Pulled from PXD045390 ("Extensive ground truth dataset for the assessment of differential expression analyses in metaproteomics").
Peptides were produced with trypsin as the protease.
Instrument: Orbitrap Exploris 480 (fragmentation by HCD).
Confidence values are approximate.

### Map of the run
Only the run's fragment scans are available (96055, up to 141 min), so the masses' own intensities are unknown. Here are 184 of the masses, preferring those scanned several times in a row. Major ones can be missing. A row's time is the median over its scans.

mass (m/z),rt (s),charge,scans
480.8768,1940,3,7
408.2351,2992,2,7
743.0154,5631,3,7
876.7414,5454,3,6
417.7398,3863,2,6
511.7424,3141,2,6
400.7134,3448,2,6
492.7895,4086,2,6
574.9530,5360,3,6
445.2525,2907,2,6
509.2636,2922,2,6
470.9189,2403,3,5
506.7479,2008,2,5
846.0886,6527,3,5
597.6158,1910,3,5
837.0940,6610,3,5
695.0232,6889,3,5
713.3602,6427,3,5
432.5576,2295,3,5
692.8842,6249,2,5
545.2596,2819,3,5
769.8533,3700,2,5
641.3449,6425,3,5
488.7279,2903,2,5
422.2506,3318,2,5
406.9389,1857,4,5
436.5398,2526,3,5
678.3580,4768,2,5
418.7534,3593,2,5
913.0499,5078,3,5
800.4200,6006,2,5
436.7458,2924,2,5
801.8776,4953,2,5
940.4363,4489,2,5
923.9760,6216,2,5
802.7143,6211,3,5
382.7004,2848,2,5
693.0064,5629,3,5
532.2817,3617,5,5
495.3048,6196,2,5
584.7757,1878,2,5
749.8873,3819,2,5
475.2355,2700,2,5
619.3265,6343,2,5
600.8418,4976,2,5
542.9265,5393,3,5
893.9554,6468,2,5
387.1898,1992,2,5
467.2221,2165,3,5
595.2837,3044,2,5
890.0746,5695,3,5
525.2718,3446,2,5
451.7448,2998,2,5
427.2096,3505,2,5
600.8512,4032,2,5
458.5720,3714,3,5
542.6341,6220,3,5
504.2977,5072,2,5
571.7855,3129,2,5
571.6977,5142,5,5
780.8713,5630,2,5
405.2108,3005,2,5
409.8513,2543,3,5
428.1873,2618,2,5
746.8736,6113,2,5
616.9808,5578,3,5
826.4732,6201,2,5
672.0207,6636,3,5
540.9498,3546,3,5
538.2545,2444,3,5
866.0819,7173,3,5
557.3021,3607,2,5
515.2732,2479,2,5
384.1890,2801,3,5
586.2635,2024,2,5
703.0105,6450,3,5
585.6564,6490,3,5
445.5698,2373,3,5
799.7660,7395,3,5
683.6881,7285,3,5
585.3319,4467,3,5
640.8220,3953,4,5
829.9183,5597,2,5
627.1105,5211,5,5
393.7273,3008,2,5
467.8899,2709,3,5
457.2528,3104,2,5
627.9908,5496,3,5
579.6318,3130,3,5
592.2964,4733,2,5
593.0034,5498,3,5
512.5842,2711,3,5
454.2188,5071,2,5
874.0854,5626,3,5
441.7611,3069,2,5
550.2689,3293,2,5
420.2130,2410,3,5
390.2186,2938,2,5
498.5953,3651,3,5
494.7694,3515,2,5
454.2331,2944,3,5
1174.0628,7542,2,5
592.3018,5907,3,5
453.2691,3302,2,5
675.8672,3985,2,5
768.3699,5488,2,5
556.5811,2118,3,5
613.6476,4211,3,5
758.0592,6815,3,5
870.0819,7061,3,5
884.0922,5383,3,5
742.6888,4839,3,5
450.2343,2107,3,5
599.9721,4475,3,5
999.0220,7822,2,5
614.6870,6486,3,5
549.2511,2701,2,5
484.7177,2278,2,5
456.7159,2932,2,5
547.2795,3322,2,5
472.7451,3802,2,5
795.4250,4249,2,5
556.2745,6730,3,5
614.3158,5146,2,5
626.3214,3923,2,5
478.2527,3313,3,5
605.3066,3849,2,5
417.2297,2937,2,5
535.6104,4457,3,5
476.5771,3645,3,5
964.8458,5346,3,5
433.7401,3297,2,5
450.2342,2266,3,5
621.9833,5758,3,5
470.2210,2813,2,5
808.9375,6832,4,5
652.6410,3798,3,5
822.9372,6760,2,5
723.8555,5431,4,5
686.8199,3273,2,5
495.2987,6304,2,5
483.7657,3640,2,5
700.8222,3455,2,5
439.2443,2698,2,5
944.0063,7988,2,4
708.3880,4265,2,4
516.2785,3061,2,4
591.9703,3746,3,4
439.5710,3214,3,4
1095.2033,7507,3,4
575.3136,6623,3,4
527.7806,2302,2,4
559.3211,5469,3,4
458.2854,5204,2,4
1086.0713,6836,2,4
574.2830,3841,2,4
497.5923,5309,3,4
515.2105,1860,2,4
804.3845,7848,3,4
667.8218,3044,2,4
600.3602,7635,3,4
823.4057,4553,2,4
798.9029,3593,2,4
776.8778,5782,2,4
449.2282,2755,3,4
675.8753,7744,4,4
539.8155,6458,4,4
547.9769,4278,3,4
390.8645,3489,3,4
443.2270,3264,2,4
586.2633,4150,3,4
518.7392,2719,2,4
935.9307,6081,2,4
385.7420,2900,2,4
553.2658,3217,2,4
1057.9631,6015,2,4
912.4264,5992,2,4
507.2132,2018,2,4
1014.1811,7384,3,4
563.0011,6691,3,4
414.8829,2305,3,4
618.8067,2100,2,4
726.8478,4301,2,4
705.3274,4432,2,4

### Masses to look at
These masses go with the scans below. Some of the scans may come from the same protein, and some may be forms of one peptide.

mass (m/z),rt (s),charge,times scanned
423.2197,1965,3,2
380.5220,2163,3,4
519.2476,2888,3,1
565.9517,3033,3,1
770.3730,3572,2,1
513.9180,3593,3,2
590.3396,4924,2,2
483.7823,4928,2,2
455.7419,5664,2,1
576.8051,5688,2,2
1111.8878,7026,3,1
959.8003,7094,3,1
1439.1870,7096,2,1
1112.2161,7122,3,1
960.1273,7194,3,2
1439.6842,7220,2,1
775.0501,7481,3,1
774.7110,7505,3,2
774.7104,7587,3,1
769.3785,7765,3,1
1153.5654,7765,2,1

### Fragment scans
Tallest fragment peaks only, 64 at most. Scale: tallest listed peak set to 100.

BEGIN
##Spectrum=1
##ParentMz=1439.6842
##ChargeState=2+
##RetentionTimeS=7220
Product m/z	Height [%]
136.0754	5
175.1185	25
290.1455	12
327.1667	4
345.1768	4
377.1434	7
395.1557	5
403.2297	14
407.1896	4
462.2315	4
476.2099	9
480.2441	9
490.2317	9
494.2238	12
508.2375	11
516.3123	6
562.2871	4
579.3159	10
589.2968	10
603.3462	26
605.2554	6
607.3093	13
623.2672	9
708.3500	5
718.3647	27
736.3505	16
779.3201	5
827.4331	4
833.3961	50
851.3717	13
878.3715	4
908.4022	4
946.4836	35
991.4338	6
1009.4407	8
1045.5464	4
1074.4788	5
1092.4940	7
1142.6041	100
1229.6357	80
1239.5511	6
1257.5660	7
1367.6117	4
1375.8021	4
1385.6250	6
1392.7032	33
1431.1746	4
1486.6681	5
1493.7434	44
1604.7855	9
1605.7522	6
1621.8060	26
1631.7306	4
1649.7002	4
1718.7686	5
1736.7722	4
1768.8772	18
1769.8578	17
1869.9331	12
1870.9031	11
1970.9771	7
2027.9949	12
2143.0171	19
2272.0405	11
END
Leading candidate: LSGSYVEN(deam)GTTFQTYSPVIDDSLLDR
Match probability: 99%
Annotation:
immonium Y	136.0754
y1	175.1185
y2	290.1455
b4-H2O	327.1667
b4	345.1768
internal SGSY	395.1557
y3	403.2297
internal GSYV	407.1896
a5	480.2441
b5-H2O	490.2317
b5	508.2375
y4	516.3123
a6	579.3159
b6-H2O	589.2968
y5	603.3462
b6	607.3093
y6	718.3647
b7	736.3505
y7	833.3961
b8	851.3717
b9	908.4022
y8	946.4836
b10-H2O	991.4338
b10	1009.4407
y9	1045.5464
b11-H2O	1092.4940
y10	1142.6041
y11	1229.6357
b12-H2O	1239.5511
b12	1257.5660
b13-H2O	1367.6117
b13	1385.6250
y12	1392.7032
p-NH3 2+	1431.1746
b14	1486.6681
y13	1493.7434
y14-NH3	1604.7855
y14	1621.8060
b15-H2O	1631.7306
b16-H2O	1718.7686
b16	1736.7722
y15	1768.8772
y16	1869.9331
y17	1970.9771
y18	2027.9949
y19	2143.0171
y20	2272.0405

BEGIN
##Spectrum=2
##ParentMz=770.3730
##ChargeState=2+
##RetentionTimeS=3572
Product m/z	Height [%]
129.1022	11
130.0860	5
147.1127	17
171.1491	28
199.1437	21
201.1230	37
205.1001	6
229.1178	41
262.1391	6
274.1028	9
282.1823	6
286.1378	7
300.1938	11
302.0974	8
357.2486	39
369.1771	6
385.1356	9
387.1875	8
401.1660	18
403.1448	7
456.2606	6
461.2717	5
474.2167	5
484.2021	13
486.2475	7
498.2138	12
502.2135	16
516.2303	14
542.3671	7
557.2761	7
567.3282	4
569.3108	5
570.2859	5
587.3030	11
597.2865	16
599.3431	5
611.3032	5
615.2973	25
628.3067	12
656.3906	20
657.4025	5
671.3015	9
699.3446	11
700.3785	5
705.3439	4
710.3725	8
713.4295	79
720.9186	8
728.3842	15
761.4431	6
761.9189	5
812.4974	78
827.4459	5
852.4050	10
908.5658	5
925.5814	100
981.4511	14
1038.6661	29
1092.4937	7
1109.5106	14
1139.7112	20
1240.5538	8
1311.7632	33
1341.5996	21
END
Leading candidate: VVTMQEFEDAKDK
Match probability: 99%
Annotation:
y1-H2O	129.1022
y1-NH3	130.0860
y1	147.1127
a2	171.1491
b2	199.1437
y2	262.1391
b3-H2O	282.1823
b3	300.1938
y4	461.2717
y11 2+	671.3015
y6	705.3439
y7	852.4050
y8	981.4511
y9-NH3	1092.4937
y9	1109.5106
y10	1240.5538
y11	1341.5996
Probable co-eluting peptide: VEGDTIIVGNGKPIK/2 at m/z 770.44, with b2 229.1178, b3 286.1378, y3 357.2486, b4 401.1660, b5 502.2135, y5 542.3671, b6 615.2973, y7 713.4295, b7 728.3842, y8 812.4974, b8 827.4459, y9 925.5814, y10 1038.6661, y11 1139.7112, y13 1311.7632

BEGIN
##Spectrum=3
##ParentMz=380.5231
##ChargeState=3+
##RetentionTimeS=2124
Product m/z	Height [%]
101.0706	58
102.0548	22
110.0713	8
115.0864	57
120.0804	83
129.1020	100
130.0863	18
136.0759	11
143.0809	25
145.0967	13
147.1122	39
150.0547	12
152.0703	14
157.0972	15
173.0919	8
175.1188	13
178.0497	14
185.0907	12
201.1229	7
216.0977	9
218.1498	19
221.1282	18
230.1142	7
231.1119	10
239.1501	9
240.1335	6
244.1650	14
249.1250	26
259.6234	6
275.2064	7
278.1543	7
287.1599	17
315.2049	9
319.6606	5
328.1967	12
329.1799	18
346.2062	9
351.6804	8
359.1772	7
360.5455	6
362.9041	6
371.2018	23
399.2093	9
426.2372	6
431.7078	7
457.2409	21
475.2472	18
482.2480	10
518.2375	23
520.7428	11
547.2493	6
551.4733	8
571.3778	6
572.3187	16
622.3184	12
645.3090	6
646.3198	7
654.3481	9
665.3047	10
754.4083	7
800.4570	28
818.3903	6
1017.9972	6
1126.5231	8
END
Leading candidate: VRDM(ox)FEQAK
Match probability: 99%
Annotation:
immonium Q	101.0706
immonium E	102.0548
b2-NH3 2+	120.0804
y1-H2O	129.1020
y1-NH3	130.0863
y1	147.1122
y2-NH3	201.1229
y2	218.1498
b2-NH3	239.1501
b4 2+	259.6234
y3-H2O	328.1967
y3-NH3	329.1799
y3	346.2062
b3	371.2018
y4-H2O	457.2409
y4	475.2472
b4	518.2375
y8 2+	520.7428
y5	622.3184
b5	665.3047

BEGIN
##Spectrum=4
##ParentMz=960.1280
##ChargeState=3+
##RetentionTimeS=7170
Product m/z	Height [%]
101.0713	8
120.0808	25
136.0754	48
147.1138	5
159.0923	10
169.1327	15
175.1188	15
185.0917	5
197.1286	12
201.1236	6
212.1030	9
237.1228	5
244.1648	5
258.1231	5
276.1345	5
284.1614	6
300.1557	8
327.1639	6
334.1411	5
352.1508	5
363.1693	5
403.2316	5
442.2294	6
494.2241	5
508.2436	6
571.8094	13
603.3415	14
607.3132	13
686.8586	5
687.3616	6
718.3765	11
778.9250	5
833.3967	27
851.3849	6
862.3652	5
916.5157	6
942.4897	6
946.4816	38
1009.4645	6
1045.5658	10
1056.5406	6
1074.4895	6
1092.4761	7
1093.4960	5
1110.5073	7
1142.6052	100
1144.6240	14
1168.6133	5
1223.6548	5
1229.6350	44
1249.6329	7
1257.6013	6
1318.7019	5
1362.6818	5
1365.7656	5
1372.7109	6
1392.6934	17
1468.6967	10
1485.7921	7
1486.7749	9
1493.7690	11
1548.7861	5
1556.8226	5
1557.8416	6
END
The same neutral mass as scan 1, in a different charge state. Shared peaks include that scan's y6, y7, y8, y9, y10, y11, y12 and y13.
Leading candidate: LSGSYVEN(deam)GTTFQTYSPVIDDSLLDR
Match probability: 95%
Annotation:
immonium Q	101.0713
immonium F	120.0808
immonium Y	136.0754
internal PV-CO	169.1327
y1	175.1188
internal SP	185.0917
internal PV	197.1286
b2	201.1236
internal FQ	276.1345
internal SPV	284.1614
b4-H2O	327.1639
internal TYS-H2O	334.1411
internal TYS	352.1508
y3	403.2316
b5	508.2436
y10 2+	571.8094
y5	603.3415
b6	607.3132
y6	718.3765
y7	833.3967
b8	851.3849
y8	946.4816
b10	1009.4645
y9	1045.5658
b11-H2O	1092.4761
b11	1110.5073
y10	1142.6052
y11	1229.6350
y12	1392.6934
y13	1493.7690

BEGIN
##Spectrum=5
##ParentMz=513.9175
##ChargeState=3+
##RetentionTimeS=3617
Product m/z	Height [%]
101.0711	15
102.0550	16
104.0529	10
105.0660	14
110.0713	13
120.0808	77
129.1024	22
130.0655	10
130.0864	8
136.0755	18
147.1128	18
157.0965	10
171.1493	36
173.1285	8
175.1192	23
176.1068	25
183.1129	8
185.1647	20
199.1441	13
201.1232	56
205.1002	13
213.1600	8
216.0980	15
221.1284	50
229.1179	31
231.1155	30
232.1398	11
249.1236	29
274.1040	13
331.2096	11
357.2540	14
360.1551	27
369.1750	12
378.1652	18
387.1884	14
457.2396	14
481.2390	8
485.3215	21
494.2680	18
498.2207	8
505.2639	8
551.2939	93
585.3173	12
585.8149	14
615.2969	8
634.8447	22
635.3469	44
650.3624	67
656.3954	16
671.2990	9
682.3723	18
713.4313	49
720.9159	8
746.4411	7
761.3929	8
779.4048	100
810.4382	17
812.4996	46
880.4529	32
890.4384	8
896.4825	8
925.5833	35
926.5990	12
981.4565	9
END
Same neutral mass as scan 2, in a different charge state. Shared peaks include that scan's b2, y1, y8 and y11 2+.
Leading candidate: VVTMQEFEDAKDK
Match probability: 90%
Annotation:
immonium Q	101.0711
immonium E	102.0550
immonium M	104.0529
immonium F	120.0808
y1-H2O	129.1024
y1-NH3	130.0864
y1	147.1128
a2	171.1493
b2	199.1441
y11 2+	671.2990
y8	981.4565
Probable co-eluting peptide: FTEVGYVGR/2 at m/z 514.26, with y1 175.1192, y2 232.1398, b2 249.1236, y3 331.2096, b3 378.1652, y5 551.2939, y6 650.3624, y7 779.4048, y8 880.4529

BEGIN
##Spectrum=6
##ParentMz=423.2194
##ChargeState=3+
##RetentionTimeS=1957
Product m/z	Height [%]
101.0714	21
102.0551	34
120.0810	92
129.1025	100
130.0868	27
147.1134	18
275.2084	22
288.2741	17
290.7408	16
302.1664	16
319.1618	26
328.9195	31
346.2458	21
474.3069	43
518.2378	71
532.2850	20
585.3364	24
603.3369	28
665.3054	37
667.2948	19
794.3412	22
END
Against scan 3, the neutral mass is about 128.09 Da heavier. Shared peaks include that scan's b4, b5 and y1. Shifted by that mass: scan 3's y2 to 346.2458 (y3 here), y3 to 474.3069 (y4 here), y4 to 603.3369 (y5 here).
Leading candidate: VRDM(ox)FEQAKK
Match probability: 99%
Annotation:
immonium Q	101.0714
immonium E	102.0551
b2-NH3 2+	120.0810
y1-H2O	129.1025
y1-NH3	130.0868
y1	147.1134
y2	275.2084
y3	346.2458
y4	474.3069
b4	518.2378
y5-H2O	585.3364
y5	603.3369
b5	665.3054
b6	794.3412

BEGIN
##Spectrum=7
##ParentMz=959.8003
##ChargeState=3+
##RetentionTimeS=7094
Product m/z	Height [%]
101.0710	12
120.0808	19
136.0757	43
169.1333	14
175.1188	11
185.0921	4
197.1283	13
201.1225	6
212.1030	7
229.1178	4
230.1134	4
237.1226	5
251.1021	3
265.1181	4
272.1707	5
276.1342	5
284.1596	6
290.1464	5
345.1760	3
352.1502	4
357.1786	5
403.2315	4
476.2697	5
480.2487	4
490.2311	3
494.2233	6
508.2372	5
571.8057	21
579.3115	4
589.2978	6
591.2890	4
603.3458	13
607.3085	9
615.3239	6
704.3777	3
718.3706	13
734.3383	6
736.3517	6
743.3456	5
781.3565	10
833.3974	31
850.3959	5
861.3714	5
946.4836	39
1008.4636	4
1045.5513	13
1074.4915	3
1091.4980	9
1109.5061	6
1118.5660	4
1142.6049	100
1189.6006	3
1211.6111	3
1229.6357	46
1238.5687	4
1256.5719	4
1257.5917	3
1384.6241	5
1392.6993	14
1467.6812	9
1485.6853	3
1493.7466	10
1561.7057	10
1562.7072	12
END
Against scan 1, the neutral mass is about 0.97 Da lighter. The peaks in common include scan 1's y6, y7, y8, y9, y10, y11, y12 and y13. Shifted by that mass: scan 1's b8 to 850.3959, b10 to 1008.4636, b12 to 1256.5719, b13 to 1384.6241, b14 to 1485.6853.
Leading candidate: LSGSYVENGTTFQTYSPVIDDSLLDR
Match probability: 99%
Annotation:
immonium Q	101.0710
immonium F	120.0808
immonium Y	136.0757
internal PV-CO	169.1333
y1	175.1188
internal SP	185.0921
internal PV	197.1283
b2	201.1225
internal QT-H2O	212.1030
internal VE	229.1178
internal QT	230.1134
internal TY-CO	237.1226
internal SY	251.1021
internal TY	265.1181
internal FQ	276.1342
internal SPV	284.1596
y2	290.1464
b4	345.1760
internal TYS	352.1502
y3	403.2315
a5	480.2487
b5-H2O	490.2311
b5	508.2372
y10 2+	571.8057
a6	579.3115
b6-H2O	589.2978
y5	603.3458
b6	607.3085
y11 2+	615.3239
y6	718.3706
b7	736.3517
y7	833.3974
b8	850.3959
y8	946.4836
b10	1008.4636
y9	1045.5513
b11-H2O	1091.4980
b11	1109.5061
y10	1142.6049
y11	1229.6357
b12-H2O	1238.5687
b12	1256.5719
b13	1384.6241
y12	1392.6993
b14-H2O	1467.6812
b14	1485.6853
y13	1493.7466

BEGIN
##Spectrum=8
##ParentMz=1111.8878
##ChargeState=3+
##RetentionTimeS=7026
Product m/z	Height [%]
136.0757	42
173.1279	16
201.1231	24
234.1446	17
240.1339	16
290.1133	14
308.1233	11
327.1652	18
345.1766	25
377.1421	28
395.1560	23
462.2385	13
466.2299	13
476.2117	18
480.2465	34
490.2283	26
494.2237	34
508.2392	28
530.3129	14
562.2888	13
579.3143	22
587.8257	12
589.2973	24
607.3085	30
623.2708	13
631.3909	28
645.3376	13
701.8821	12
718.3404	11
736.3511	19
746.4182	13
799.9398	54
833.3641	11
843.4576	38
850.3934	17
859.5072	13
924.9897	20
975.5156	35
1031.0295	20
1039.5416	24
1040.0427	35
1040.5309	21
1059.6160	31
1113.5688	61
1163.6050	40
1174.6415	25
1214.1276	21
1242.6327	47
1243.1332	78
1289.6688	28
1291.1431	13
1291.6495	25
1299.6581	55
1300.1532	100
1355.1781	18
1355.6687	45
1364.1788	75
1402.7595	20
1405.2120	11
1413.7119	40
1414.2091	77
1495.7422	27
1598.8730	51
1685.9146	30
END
Against scan 7, the neutral mass is about 456.26 Da heavier. The peaks in common include scan 7's b2, b4, b5, b6, b7 and b8. Moved by the same mass: scan 7's y1 to 631.3909 (y5 here), y2 to 746.4182 (y6 here), y3 to 859.5072 (y7 here), y5 to 1059.6160 (y9 here), y6 to 1174.6415 (y10 here).
Leading candidate: LSGSYVENGTTFQTYSPVIDDSLLDRLQSK
Match probability: 99%
Annotation:
immonium Y	136.0757
a2	173.1279
b2	201.1231
y2	234.1446
b3-H2O	240.1339
internal GSY-H2O	290.1133
internal GSY	308.1233
b4-H2O	327.1652
b4	345.1766
internal SGSY	395.1560
a5	480.2465
b5-H2O	490.2283
b5	508.2392
y9 2+	530.3129
y10-NH3 2+	579.3143
y10 2+	587.8257
b6-H2O	589.2973
b6	607.3085
y5	631.3909
y11 2+	645.3376
y12 2+	701.8821
b7-H2O	718.3404
b7	736.3511
y6	746.4182
y14 2+	799.9398
b8-NH3	833.3641
y15 2+	843.4576
b8	850.3934
y7	859.5072
y16 2+	924.9897
y17 2+	975.5156
y18-NH3 2+	1031.0295
y18 2+	1039.5416
y18 2+ M+1	1040.0427
y9	1059.6160
y20 2+	1163.6050
y10	1174.6415
y21 2+	1214.1276
y22 2+	1242.6327
y22 2+ M+1	1243.1332
y11	1289.6688
y23-NH3 2+	1291.1431
y23-NH3 2+ M+1	1291.6495
y23 2+	1299.6581
y23 2+ M+1	1300.1532
y24-H2O 2+	1355.1781
y24-NH3 2+	1355.6687
y24 2+	1364.1788
y12	1402.7595
y25-NH3 2+	1405.2120
y25 2+	1413.7119
y25 2+ M+1	1414.2091
y14	1598.8730
y15	1685.9146

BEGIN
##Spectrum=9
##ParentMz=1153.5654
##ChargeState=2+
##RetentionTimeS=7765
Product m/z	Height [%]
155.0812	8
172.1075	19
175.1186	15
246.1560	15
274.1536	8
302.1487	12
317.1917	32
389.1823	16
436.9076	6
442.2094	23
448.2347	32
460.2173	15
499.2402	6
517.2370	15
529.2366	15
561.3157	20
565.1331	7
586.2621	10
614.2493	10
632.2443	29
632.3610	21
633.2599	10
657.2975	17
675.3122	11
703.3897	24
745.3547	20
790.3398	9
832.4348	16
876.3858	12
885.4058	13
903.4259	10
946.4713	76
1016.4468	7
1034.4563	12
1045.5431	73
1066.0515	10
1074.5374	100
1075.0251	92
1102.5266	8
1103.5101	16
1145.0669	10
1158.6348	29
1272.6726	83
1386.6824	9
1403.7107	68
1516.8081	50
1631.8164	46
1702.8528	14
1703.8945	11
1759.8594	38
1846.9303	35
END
Leading candidate: GTPGFSGADLMNLVNEAALMAAR
Match probability: 99%
Annotation:
internal PG	155.0812
y1	175.1186
y2	246.1560
internal PGF	302.1487
y3	317.1917
internal PGFS	389.1823
b5-H2O	442.2094
y4	448.2347
b5	460.2173
internal PGFSGA	517.2370
b6-H2O	529.2366
y5	561.3157
b7-H2O	586.2621
y6	632.3610
b8-H2O	657.2975
b8	675.3122
y7	703.3897
b9	790.3398
y8	832.4348
b10-H2O	885.4058
b10	903.4259
y9	946.4713
b11-H2O	1016.4468
b11	1034.4563
y10	1045.5431
y21 2+	1074.5374
p-NH3 2+	1145.0669
y11	1158.6348
y12	1272.6726
y13-NH3	1386.6824
y13	1403.7107
y14	1516.8081
y15	1631.8164
y16	1702.8528
y17	1759.8594
y18	1846.9303

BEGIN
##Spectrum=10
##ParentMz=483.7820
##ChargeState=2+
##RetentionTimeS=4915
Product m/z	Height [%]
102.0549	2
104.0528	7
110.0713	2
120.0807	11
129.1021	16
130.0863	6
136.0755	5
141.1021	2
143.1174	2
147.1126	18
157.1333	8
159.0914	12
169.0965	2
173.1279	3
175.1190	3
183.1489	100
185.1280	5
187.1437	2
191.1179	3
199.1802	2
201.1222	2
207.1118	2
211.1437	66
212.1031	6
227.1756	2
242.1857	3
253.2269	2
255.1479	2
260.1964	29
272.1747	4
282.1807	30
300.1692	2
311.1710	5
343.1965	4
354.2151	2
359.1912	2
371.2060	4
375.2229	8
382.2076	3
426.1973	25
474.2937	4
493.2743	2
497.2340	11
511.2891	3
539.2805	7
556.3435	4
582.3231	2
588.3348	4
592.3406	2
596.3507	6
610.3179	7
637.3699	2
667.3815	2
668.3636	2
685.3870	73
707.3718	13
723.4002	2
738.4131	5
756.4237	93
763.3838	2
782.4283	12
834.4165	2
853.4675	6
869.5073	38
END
Leading candidate: PLAPNVDLK
Match probability: 99%
Annotation:
y1-H2O	129.1021
y1-NH3	130.0863
internal AP-CO	141.1021
y1	147.1126
internal LA-CO	157.1333
internal AP	169.0965
a2	183.1489
internal LA	185.1280
b2	211.1437
internal PN	212.1031
y2-H2O	242.1857
y2	260.1964
b3	282.1807
internal PNV	311.1710
y6 2+	343.1965
y3	375.2229
internal APNV	382.2076
internal PNVD	426.1973
y4	474.2937
b5	493.2743
internal PNVDL	539.2805
y5	588.3348
b6	592.3406
y6-H2O	667.3815
y6-NH3	668.3636
y6	685.3870
b7	707.3718
y7-H2O	738.4131
y7	756.4237
y8	869.5073

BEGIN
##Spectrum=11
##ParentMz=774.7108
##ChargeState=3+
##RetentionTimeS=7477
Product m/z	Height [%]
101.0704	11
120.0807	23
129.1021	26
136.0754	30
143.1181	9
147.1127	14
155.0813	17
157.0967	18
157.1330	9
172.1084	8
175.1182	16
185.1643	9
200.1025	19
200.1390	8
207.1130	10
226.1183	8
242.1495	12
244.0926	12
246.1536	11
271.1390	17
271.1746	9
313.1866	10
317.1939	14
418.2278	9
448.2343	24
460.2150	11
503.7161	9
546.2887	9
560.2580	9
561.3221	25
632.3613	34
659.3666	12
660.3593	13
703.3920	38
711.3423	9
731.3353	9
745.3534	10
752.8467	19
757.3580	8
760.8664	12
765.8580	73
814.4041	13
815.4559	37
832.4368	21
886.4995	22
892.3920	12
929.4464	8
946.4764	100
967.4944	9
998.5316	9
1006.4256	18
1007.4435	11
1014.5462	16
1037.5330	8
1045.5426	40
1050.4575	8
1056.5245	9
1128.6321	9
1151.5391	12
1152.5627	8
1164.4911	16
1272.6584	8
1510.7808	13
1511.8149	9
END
Relative to scan 9, this peptide measures about 15.99 Da heavier. Shared peaks include scan 9's y4, y5, y6, y7, y8, y9, y10 and y12. Moved by the same mass: scan 9's b11 to 1050.4575.
Leading candidate: GTPGFSGADLM(ox)NLVNEAALMAAR
Match probability: 99%
Annotation:
immonium F	120.0807
y1	175.1182
internal GAD	244.0926
y2	246.1536
y3	317.1939
y4	448.2343
b5	460.2150
y5	561.3221
y6	632.3613
y7	703.3920
y8	832.4368
y9-NH3	929.4464
y9	946.4764
y10	1045.5426
b11	1050.4575
b12	1164.4911
y12	1272.6584

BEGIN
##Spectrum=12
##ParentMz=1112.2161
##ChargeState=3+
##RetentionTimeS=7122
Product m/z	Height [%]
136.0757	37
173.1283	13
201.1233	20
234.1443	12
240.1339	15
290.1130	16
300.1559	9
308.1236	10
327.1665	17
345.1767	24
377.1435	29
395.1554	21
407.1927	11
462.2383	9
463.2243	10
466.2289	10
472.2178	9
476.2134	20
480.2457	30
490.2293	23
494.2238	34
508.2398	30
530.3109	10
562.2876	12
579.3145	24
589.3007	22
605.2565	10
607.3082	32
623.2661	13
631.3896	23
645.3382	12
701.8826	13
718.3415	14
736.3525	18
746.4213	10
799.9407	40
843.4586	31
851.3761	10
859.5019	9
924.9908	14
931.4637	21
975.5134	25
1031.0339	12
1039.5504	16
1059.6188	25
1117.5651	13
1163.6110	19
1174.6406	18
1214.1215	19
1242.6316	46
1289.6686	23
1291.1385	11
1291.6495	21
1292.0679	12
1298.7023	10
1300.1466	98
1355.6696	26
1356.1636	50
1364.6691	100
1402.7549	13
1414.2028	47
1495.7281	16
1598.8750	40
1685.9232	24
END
Relative to scan 8, this peptide measures about 0.98 Da heavier. The peaks in common include that scan's y14 2+, y15 2+, y16 2+, y17 2+, y18 2+, y20 2+, y21 2+ and y22 2+. Shifted by that mass, divided by the ion's charge: scan 8's b8 to 851.3761, y23 2+ to 1300.1466, y24 2+ to 1364.6691, y25 2+ to 1414.2028.
Leading candidate: LSGSYVEN(deam)GTTFQTYSPVIDDSLLDRLQSK
Match probability: 99%
Annotation:
immonium Y	136.0757
a2	173.1283
b2	201.1233
y2	234.1443
b3-H2O	240.1339
internal GSY-H2O	290.1130
internal GSY	308.1236
b4-H2O	327.1665
b4	345.1767
internal SGSY	395.1554
internal GSYV	407.1927
a5	480.2457
b5-H2O	490.2293
b5	508.2398
y9 2+	530.3109
y10-NH3 2+	579.3145
b6-H2O	589.3007
b6	607.3082
y5	631.3896
y11 2+	645.3382
y12 2+	701.8826
b7-H2O	718.3415
b7	736.3525
y6	746.4213
y14 2+	799.9407
y15 2+	843.4586
b8	851.3761
y7	859.5019
y16 2+	924.9908
y17 2+	975.5134
y18-NH3 2+	1031.0339
y18 2+	1039.5504
y9	1059.6188
y20 2+	1163.6110
y10	1174.6406
y21 2+	1214.1215
y22 2+	1242.6316
y11	1289.6686
y23-H2O 2+	1291.1385
y23-H2O 2+ M+1	1291.6495
y23 2+	1300.1466
y24-H2O 2+	1355.6696
y24-NH3 2+	1356.1636
y24 2+	1364.6691
y12	1402.7549
y25 2+	1414.2028
y26 2+	1495.7281
y14	1598.8750

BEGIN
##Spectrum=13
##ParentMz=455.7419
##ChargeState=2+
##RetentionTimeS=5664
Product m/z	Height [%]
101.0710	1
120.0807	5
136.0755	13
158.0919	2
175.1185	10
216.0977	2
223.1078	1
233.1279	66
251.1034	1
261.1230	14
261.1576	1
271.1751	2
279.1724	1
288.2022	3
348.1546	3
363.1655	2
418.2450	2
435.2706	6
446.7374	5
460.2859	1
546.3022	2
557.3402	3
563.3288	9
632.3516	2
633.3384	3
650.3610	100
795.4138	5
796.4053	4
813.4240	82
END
Leading candidate: PYSQFLR
Match probability: 99%
Annotation:
immonium Q	101.0710
immonium F	120.0807
immonium Y	136.0755
y1-NH3	158.0919
y1	175.1185
internal SQ	216.0977
internal YS-CO	223.1078
a2	233.1279
internal YS	251.1034
b2	261.1230
internal FL	261.1576
y2-NH3	271.1751
y2	288.2022
b3	348.1546
internal SQF	363.1655
y3-NH3	418.2450
y3	435.2706
p-H2O 2+	446.7374
y4-NH3	546.3022
y4	563.3288
y5-H2O	632.3516
y5-NH3	633.3384
y5	650.3610
y6-H2O	795.4138
y6	813.4240

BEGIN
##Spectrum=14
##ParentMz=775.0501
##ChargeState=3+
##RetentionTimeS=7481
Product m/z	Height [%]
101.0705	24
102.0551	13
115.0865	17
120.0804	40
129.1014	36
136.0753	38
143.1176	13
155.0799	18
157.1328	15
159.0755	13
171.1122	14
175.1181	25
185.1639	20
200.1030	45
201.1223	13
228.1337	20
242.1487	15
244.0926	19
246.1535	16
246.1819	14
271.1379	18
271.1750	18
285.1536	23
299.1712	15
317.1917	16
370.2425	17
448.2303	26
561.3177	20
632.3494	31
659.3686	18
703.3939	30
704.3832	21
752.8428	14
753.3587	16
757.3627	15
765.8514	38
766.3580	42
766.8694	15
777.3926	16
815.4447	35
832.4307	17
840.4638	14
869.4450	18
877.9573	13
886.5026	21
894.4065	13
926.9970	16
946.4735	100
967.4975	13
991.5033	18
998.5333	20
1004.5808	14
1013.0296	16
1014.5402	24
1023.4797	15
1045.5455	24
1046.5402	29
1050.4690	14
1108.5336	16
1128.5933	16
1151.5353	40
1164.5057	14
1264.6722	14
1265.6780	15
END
Leading candidate: GTPGFSGADLM(ox)NLVNEAALMAAR picked at isotope +1
Match probability: 95%
Annotation:
immonium E	102.0551
immonium F	120.0804
b2	159.0755
y1	175.1181
a3	228.1337
internal GAD	244.0926
y2	246.1535
y3	317.1917
y4	448.2303
y5	561.3177
y6	632.3494
y7	703.3939
y8	832.4307
y9	946.4735
y10	1045.5455
y10 M+1	1046.5402
b11	1050.4690
b12	1164.5057

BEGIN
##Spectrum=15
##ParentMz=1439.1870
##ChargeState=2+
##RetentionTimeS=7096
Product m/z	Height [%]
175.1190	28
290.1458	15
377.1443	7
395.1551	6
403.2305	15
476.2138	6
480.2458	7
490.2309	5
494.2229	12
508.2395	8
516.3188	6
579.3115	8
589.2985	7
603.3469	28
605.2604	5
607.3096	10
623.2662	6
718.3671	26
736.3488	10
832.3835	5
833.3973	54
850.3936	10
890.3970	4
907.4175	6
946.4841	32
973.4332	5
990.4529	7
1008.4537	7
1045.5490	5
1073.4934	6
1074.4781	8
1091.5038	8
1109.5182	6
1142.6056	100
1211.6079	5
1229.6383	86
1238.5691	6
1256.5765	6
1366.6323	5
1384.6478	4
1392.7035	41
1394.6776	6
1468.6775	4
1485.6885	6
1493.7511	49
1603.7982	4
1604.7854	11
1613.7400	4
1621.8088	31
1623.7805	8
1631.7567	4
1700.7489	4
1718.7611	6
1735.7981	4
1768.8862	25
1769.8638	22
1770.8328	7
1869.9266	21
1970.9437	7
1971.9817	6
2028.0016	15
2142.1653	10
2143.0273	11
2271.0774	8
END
The same neutral mass as scan 7, at another charge and at about the same time. Shared peaks include that scan's y6, y7, y8, y9, y10, y11, y12 and y13.
Leading candidate: LSGSYVENGTTFQTYSPVIDDSLLDR
Match probability: 99%
Annotation:
y1	175.1190
y2	290.1458
internal SGSY	395.1551
y3	403.2305
a5	480.2458
b5-H2O	490.2309
b5	508.2395
y4	516.3188
a6	579.3115
b6-H2O	589.2985
y5	603.3469
b6	607.3096
y6	718.3671
b7	736.3488
b8-H2O	832.3835
y7	833.3973
b8	850.3936
b9-NH3	890.3970
b9	907.4175
y8	946.4841
b10-H2O	990.4529
b10	1008.4537
y9	1045.5490
b11-H2O	1091.5038
b11	1109.5182
y10	1142.6056
y11	1229.6383
b12-H2O	1238.5691
b12	1256.5765
b13-H2O	1366.6323
b13	1384.6478
y12	1392.7035
b14	1485.6885
y13	1493.7511
y14-H2O	1603.7982
y14-NH3	1604.7854
y14	1621.8088
b16-NH3	1718.7611
b16	1735.7981
y15	1768.8862
y16	1869.9266
y18	2028.0016
y20	2271.0774

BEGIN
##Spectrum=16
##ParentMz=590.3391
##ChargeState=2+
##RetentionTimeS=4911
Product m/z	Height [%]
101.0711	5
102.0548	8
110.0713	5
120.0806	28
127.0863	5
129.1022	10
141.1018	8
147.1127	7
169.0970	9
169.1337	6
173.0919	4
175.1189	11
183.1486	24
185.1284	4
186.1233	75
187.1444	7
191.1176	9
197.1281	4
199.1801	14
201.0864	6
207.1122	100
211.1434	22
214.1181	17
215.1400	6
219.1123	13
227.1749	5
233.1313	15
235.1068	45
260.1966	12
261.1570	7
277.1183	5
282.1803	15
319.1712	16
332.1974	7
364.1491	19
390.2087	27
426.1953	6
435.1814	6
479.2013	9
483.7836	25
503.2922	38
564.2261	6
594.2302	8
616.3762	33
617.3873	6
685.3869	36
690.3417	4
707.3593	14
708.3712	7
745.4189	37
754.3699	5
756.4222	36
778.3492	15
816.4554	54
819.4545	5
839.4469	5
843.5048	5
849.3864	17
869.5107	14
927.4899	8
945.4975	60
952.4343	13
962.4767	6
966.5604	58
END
Relative to scan 10, this peptide measures about 213.11 Da heavier. Shared peaks include that scan's y1, y2, y6, y7 and y8.
Leading candidate: NVPLAPNVDLK
Match probability: 99%
Annotation:
y1-H2O	129.1022
y1	147.1127
a2	186.1233
b2	214.1181
y2	260.1966
internal PLA	282.1803
internal PNVD	426.1953
y9 2+	483.7836
y6	685.3869
y7	756.4222
y8	869.5107
y9	966.5604
Probable co-eluting peptide: SFEAEILAGSR/2 at m/z 590.30, with y1 175.1189, b2 235.1068, y3 319.1712, b3 364.1491, y4 390.2087, y5 503.2922, b5 564.2261, y6 616.3762, y7 745.4189, y8 816.4554, y9 945.4975

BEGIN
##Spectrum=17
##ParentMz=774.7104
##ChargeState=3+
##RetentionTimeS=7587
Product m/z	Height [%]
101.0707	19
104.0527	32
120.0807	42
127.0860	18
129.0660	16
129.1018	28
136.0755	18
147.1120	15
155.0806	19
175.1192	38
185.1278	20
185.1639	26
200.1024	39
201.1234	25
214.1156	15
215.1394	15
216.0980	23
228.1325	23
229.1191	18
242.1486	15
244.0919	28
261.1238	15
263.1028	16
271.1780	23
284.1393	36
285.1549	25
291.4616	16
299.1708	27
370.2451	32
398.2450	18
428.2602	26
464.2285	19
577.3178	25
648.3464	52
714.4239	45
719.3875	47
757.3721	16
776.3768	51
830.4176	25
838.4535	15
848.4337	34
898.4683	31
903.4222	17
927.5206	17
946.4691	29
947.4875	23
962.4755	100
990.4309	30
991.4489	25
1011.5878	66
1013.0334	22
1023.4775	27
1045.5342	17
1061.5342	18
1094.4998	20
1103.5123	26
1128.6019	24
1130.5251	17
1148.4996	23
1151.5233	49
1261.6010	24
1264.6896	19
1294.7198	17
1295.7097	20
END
Compared with scan 9, this peptide measures about 15.99 Da heavier. Recurring here: scan 9's b10 and y1. Moved by the same mass: that scan's y4 to 464.2285, y5 to 577.3178, y6 to 648.3464, y7 to 719.3875, y8 to 848.4337.
Leading candidate: GTPGFSGADLMNLVNEAALM(ox)AAR
Match probability: 90%
Annotation:
immonium M	104.0527
immonium F	120.0807
y1	175.1192
internal SGA	216.0980
a3	228.1325
internal GAD	244.0919
y4	464.2285
y5	577.3178
y6	648.3464
y7	719.3875
y8-H2O	830.4176
y8	848.4337
b10	903.4222
y9	962.4755
y10	1061.5342
b12	1148.4996
b13	1261.6010

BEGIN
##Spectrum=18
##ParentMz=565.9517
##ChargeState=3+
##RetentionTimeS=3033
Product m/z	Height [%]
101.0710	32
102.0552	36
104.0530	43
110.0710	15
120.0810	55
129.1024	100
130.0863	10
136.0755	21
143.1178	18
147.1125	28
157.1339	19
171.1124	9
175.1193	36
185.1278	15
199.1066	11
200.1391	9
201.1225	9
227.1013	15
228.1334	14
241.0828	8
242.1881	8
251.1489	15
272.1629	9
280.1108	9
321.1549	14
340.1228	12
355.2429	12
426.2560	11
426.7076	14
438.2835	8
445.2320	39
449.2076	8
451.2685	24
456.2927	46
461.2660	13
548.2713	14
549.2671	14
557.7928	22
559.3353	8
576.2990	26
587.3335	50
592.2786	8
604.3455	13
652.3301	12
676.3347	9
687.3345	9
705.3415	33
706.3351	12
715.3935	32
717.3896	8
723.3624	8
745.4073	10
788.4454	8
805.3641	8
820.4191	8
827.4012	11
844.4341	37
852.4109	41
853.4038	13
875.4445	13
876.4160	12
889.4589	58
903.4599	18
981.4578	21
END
Compared with scan 2, this peptide measures about 156.10 Da heavier. Recurring here: scan 2's y1, y6, y7 and y8. Shifted by that mass: that scan's b2 to 355.2429 (b3 here), b3 to 456.2927 (b4 here).
Leading candidate: RVVTMQEFEDAKDK
Match probability: 99%
Annotation:
immonium Q	101.0710
immonium E	102.0552
immonium M	104.0530
b2-NH3 2+	120.0810
y1-H2O	129.1024
y1-NH3	130.0863
y1	147.1125
b3	355.2429
y7 2+	426.7076
b4-H2O	438.2835
b4	456.2927
a5	559.3353
y5	576.2990
b5	587.3335
y6-H2O	687.3345
y6	705.3415
b6	715.3935
b7-NH3	827.4012
b7	844.4341
y7	852.4109
y8	981.4578

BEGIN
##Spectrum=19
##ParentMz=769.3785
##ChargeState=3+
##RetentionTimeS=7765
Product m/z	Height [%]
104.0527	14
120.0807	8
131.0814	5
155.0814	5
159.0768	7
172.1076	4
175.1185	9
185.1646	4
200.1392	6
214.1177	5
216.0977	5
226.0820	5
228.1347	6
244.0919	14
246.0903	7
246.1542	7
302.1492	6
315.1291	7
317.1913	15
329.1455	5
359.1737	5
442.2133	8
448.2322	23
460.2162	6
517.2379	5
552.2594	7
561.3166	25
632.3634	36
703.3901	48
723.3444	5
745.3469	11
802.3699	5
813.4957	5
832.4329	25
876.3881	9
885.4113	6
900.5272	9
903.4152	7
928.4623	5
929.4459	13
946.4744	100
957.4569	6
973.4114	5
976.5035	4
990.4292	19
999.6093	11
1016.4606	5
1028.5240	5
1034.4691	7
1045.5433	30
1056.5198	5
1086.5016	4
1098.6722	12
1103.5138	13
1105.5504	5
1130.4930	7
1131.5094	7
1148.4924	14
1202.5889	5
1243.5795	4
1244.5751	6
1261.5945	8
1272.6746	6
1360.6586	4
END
Same neutral mass as scan 9, at another charge and at about the same time. Shared peaks include that scan's y4, y5, y6, y7, y8, y9, y10 and y12.
Leading candidate: GTPGFSGADLMNLVNEAALMAAR
Match probability: 99%
Annotation:
immonium M	104.0527
immonium F	120.0807
a2	131.0814
internal PG	155.0814
b2	159.0768
y1	175.1185
internal VN	214.1177
internal SGA	216.0977
internal NE-H2O	226.0820
a3	228.1347
internal NE	244.0919
internal MN	246.0903
y2	246.1542
internal PGF	302.1492
internal NEA	315.1291
y3	317.1913
internal LMN	359.1737
b5-H2O	442.2133
y4	448.2322
b5	460.2162
internal PGFSGA	517.2379
y5	561.3166
y6	632.3634
y7	703.3901
y8	832.4329
b10-H2O	885.4113
b10	903.4152
y9-H2O	928.4623
y9-NH3	929.4459
y9	946.4744
b11-H2O	1016.4606
y10-NH3	1028.5240
b11	1034.4691
y10	1045.5433
b12-H2O	1130.4930
b12	1148.4924
b13-H2O	1243.5795
b13-NH3	1244.5751
b13	1261.5945
y12	1272.6746
b14	1360.6586

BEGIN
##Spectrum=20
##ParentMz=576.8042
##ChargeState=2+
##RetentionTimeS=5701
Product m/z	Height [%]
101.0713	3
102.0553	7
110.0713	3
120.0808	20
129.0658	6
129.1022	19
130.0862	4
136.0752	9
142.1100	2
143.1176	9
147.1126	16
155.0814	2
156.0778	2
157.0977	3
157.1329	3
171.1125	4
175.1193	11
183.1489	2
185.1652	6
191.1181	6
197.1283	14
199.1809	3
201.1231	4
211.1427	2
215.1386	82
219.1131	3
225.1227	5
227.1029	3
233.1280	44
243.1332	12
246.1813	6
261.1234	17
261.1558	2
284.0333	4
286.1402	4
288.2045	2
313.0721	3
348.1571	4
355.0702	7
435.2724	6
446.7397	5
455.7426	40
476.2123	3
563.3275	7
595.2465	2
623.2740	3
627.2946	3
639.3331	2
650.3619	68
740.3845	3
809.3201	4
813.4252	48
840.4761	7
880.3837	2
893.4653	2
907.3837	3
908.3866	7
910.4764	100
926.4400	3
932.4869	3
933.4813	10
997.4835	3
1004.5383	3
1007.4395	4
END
Compared with scan 13, this peptide measures about 242.12 Da heavier. The peaks in common include scan 13's y1, y2, y3, y4, y5 and y6.
Leading candidate: EIPYSQFLR
Match probability: 99%
Annotation:
immonium Q	101.0713
a1	102.0553
immonium F	120.0808
immonium Y	136.0752
y1	175.1193
internal IP-CO	183.1489
internal IP	211.1427
a2	215.1386
b2-H2O	225.1227
internal PY-CO	233.1280
b2	243.1332
internal PY	261.1234
y2	288.2045
internal PYS	348.1571
y3	435.2724
y7-H2O 2+	446.7397
y7 2+	455.7426
internal PYSQ	476.2123
y4	563.3275
y5	650.3619
y6	813.4252
y7-NH3	893.4653
y7	910.4764

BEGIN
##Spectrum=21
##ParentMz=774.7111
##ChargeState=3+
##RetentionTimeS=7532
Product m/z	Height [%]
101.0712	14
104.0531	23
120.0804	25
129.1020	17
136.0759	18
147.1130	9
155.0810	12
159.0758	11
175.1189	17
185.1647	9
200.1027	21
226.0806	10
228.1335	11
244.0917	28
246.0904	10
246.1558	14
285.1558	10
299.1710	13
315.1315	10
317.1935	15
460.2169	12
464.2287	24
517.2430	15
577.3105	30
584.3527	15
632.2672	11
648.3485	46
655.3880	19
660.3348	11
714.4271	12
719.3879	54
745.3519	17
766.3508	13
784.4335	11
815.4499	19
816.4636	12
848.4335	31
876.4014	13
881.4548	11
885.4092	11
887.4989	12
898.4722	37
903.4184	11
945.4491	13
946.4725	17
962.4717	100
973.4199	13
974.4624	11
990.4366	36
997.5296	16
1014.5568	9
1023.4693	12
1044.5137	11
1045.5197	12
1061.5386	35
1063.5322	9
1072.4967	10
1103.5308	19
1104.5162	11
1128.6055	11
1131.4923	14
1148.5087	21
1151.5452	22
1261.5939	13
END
Same precursor as scan 11. A modification may sit on another residue here, which would move the fragments between the two sites. The peaks in common include that scan's b5, y1, y2 and y3.
Leading candidate: GTPGFSGADLMNLVNEAALM(ox)AAR
Match probability: 99%
Annotation:
immonium M	104.0531
immonium F	120.0804
internal PG	155.0810
b2	159.0758
y1	175.1189
internal NE-H2O	226.0806
a3	228.1335
internal NE	244.0917
internal MN	246.0904
y2	246.1558
internal NEA	315.1315
y3	317.1935
b5	460.2169
y4	464.2287
internal PGFSGA	517.2430
y5	577.3105
y6-CH4SO	584.3527
y6	648.3485
y7-CH4SO	655.3880
y7	719.3879
y8-CH4SO	784.4335
y8	848.4335
b10-H2O	885.4092
y9-CH4SO	898.4722
b10	903.4184
y9-NH3	945.4491
y9	962.4717
y10-NH3	1044.5137
y10-NH3 M+1	1045.5197
y10	1061.5386
b12	1148.5087
b13	1261.5939

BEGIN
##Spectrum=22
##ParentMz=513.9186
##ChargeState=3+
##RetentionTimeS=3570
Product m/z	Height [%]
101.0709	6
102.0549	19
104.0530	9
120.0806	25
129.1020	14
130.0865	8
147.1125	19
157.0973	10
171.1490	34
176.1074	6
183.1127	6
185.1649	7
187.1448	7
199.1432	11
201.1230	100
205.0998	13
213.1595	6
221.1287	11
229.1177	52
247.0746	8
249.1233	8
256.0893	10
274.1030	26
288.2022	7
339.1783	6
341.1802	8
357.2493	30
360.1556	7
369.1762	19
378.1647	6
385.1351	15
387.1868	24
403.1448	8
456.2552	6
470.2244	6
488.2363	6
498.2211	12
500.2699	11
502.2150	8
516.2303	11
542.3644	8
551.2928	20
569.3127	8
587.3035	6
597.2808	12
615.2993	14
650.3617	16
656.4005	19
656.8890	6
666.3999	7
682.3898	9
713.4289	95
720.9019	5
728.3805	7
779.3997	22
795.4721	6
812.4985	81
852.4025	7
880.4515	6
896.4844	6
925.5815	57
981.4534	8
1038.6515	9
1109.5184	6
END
Same neutral mass as scan 2, in a different charge state and at about the same time. The peaks in common include that scan's b2, y1, y7, y8 and y9.
Leading candidate: VVTMQEFEDAKDK
Match probability: 90%
Annotation:
immonium Q	101.0709
immonium E	102.0549
immonium M	104.0530
immonium F	120.0806
y1-H2O	129.1020
y1-NH3	130.0865
y1	147.1125
a2	171.1490
b2	199.1432
y7	852.4025
y8	981.4534
y9	1109.5184
Probable co-eluting peptide: VEGDTIIVGNGKPIK/3 at m/z 513.96, with b2 229.1177, y3 357.2493, b5 502.2150, y5 542.3644, b6 615.2993, y7 713.4289, b7 728.3805, y8 812.4985, y9 925.5815

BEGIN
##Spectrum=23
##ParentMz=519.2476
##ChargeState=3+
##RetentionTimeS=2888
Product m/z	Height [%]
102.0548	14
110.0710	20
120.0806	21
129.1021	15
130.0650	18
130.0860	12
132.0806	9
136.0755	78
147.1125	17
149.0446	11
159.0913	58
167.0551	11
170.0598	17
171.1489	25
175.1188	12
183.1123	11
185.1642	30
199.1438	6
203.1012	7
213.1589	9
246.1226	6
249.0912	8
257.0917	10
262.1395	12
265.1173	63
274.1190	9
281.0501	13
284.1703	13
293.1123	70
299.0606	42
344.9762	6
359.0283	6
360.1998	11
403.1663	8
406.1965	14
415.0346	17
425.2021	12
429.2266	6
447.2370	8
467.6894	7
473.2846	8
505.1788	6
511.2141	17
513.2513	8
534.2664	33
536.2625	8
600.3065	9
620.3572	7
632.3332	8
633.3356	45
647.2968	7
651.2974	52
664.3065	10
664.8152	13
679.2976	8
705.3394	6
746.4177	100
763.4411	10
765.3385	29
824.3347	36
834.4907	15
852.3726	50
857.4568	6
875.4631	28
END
Compared with scan 2, the neutral mass is about 15.99 Da heavier. Recurring here: scan 2's b2, y1, y2 and y6. Moved by the same mass, divided by the ion's charge: that scan's y11 2+ to 679.2976.
Leading candidate: VVTM(ox)QEFEDAKDK
Match probability: 90%
Annotation:
immonium E	102.0548
immonium F	120.0806
y1-H2O	129.1021
y1-NH3	130.0860
y1	147.1125
a2	171.1489
b2	199.1438
y2	262.1395
y11-CH4SO 2+	647.2968
y11 2+	679.2976
y6	705.3394
Probable co-eluting peptide: YELVSYHK/2 at m/z 519.77, with y2 284.1703, b2 293.1123, b3 406.1965, y3 447.2370, y4 534.2664, y5 633.3356, y6 746.4177, y7 875.4631

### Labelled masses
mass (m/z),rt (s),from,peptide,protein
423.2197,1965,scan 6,VRDM(ox)FEQAKK,hflB
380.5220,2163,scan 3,VRDM(ox)FEQAK,hflB
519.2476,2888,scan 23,VVTM(ox)QEFEDAKDK,hflB
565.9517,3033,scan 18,RVVTMQEFEDAKDK,hflB
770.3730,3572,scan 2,VVTMQEFEDAKDK,hflB
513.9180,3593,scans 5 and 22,VVTMQEFEDAKDK,hflB
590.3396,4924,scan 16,NVPLAPNVDLK,hflB
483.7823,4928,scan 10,PLAPNVDLK,hflB
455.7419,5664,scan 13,PYSQFLR,hflB
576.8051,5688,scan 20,EIPYSQFLR,hflB
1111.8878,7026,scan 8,LSGSYVENGTTFQTYSPVIDDSLLDRLQSK,hflB
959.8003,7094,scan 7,LSGSYVENGTTFQTYSPVIDDSLLDR,hflB
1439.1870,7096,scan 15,LSGSYVENGTTFQTYSPVIDDSLLDR,hflB
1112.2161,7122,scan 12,LSGSYVEN(deam)GTTFQTYSPVIDDSLLDRLQSK,hflB
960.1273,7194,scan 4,LSGSYVEN(deam)GTTFQTYSPVIDDSLLDR,hflB
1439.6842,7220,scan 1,LSGSYVEN(deam)GTTFQTYSPVIDDSLLDR,hflB
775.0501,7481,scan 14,GTPGFSGADLM(ox)NLVNEAALMAAR picked at isotope +1,hflB
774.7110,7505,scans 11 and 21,GTPGFSGADLMNLVNEAALM(ox)AAR,hflB
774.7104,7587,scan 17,GTPGFSGADLMNLVNEAALM(ox)AAR,hflB
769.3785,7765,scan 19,GTPGFSGADLMNLVNEAALMAAR,hflB
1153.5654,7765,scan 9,GTPGFSGADLMNLVNEAALMAAR,hflB

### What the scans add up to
- Scans 1, 2, 3, 4, 5, 6, 7, 8, 9, 10, 11, 12, 13, 14, 15, 16, 17, 18, 19, 20, 21, 22 and 23: 11 peptides of ATP-dependent zinc metalloprotease FtsH (hflB, Q1MC76, Rhizobium johnstonii). These scans cover residues 36-44, 61-90, 239-248, 343-353, 358-380 and 384-397 of its 643 residues.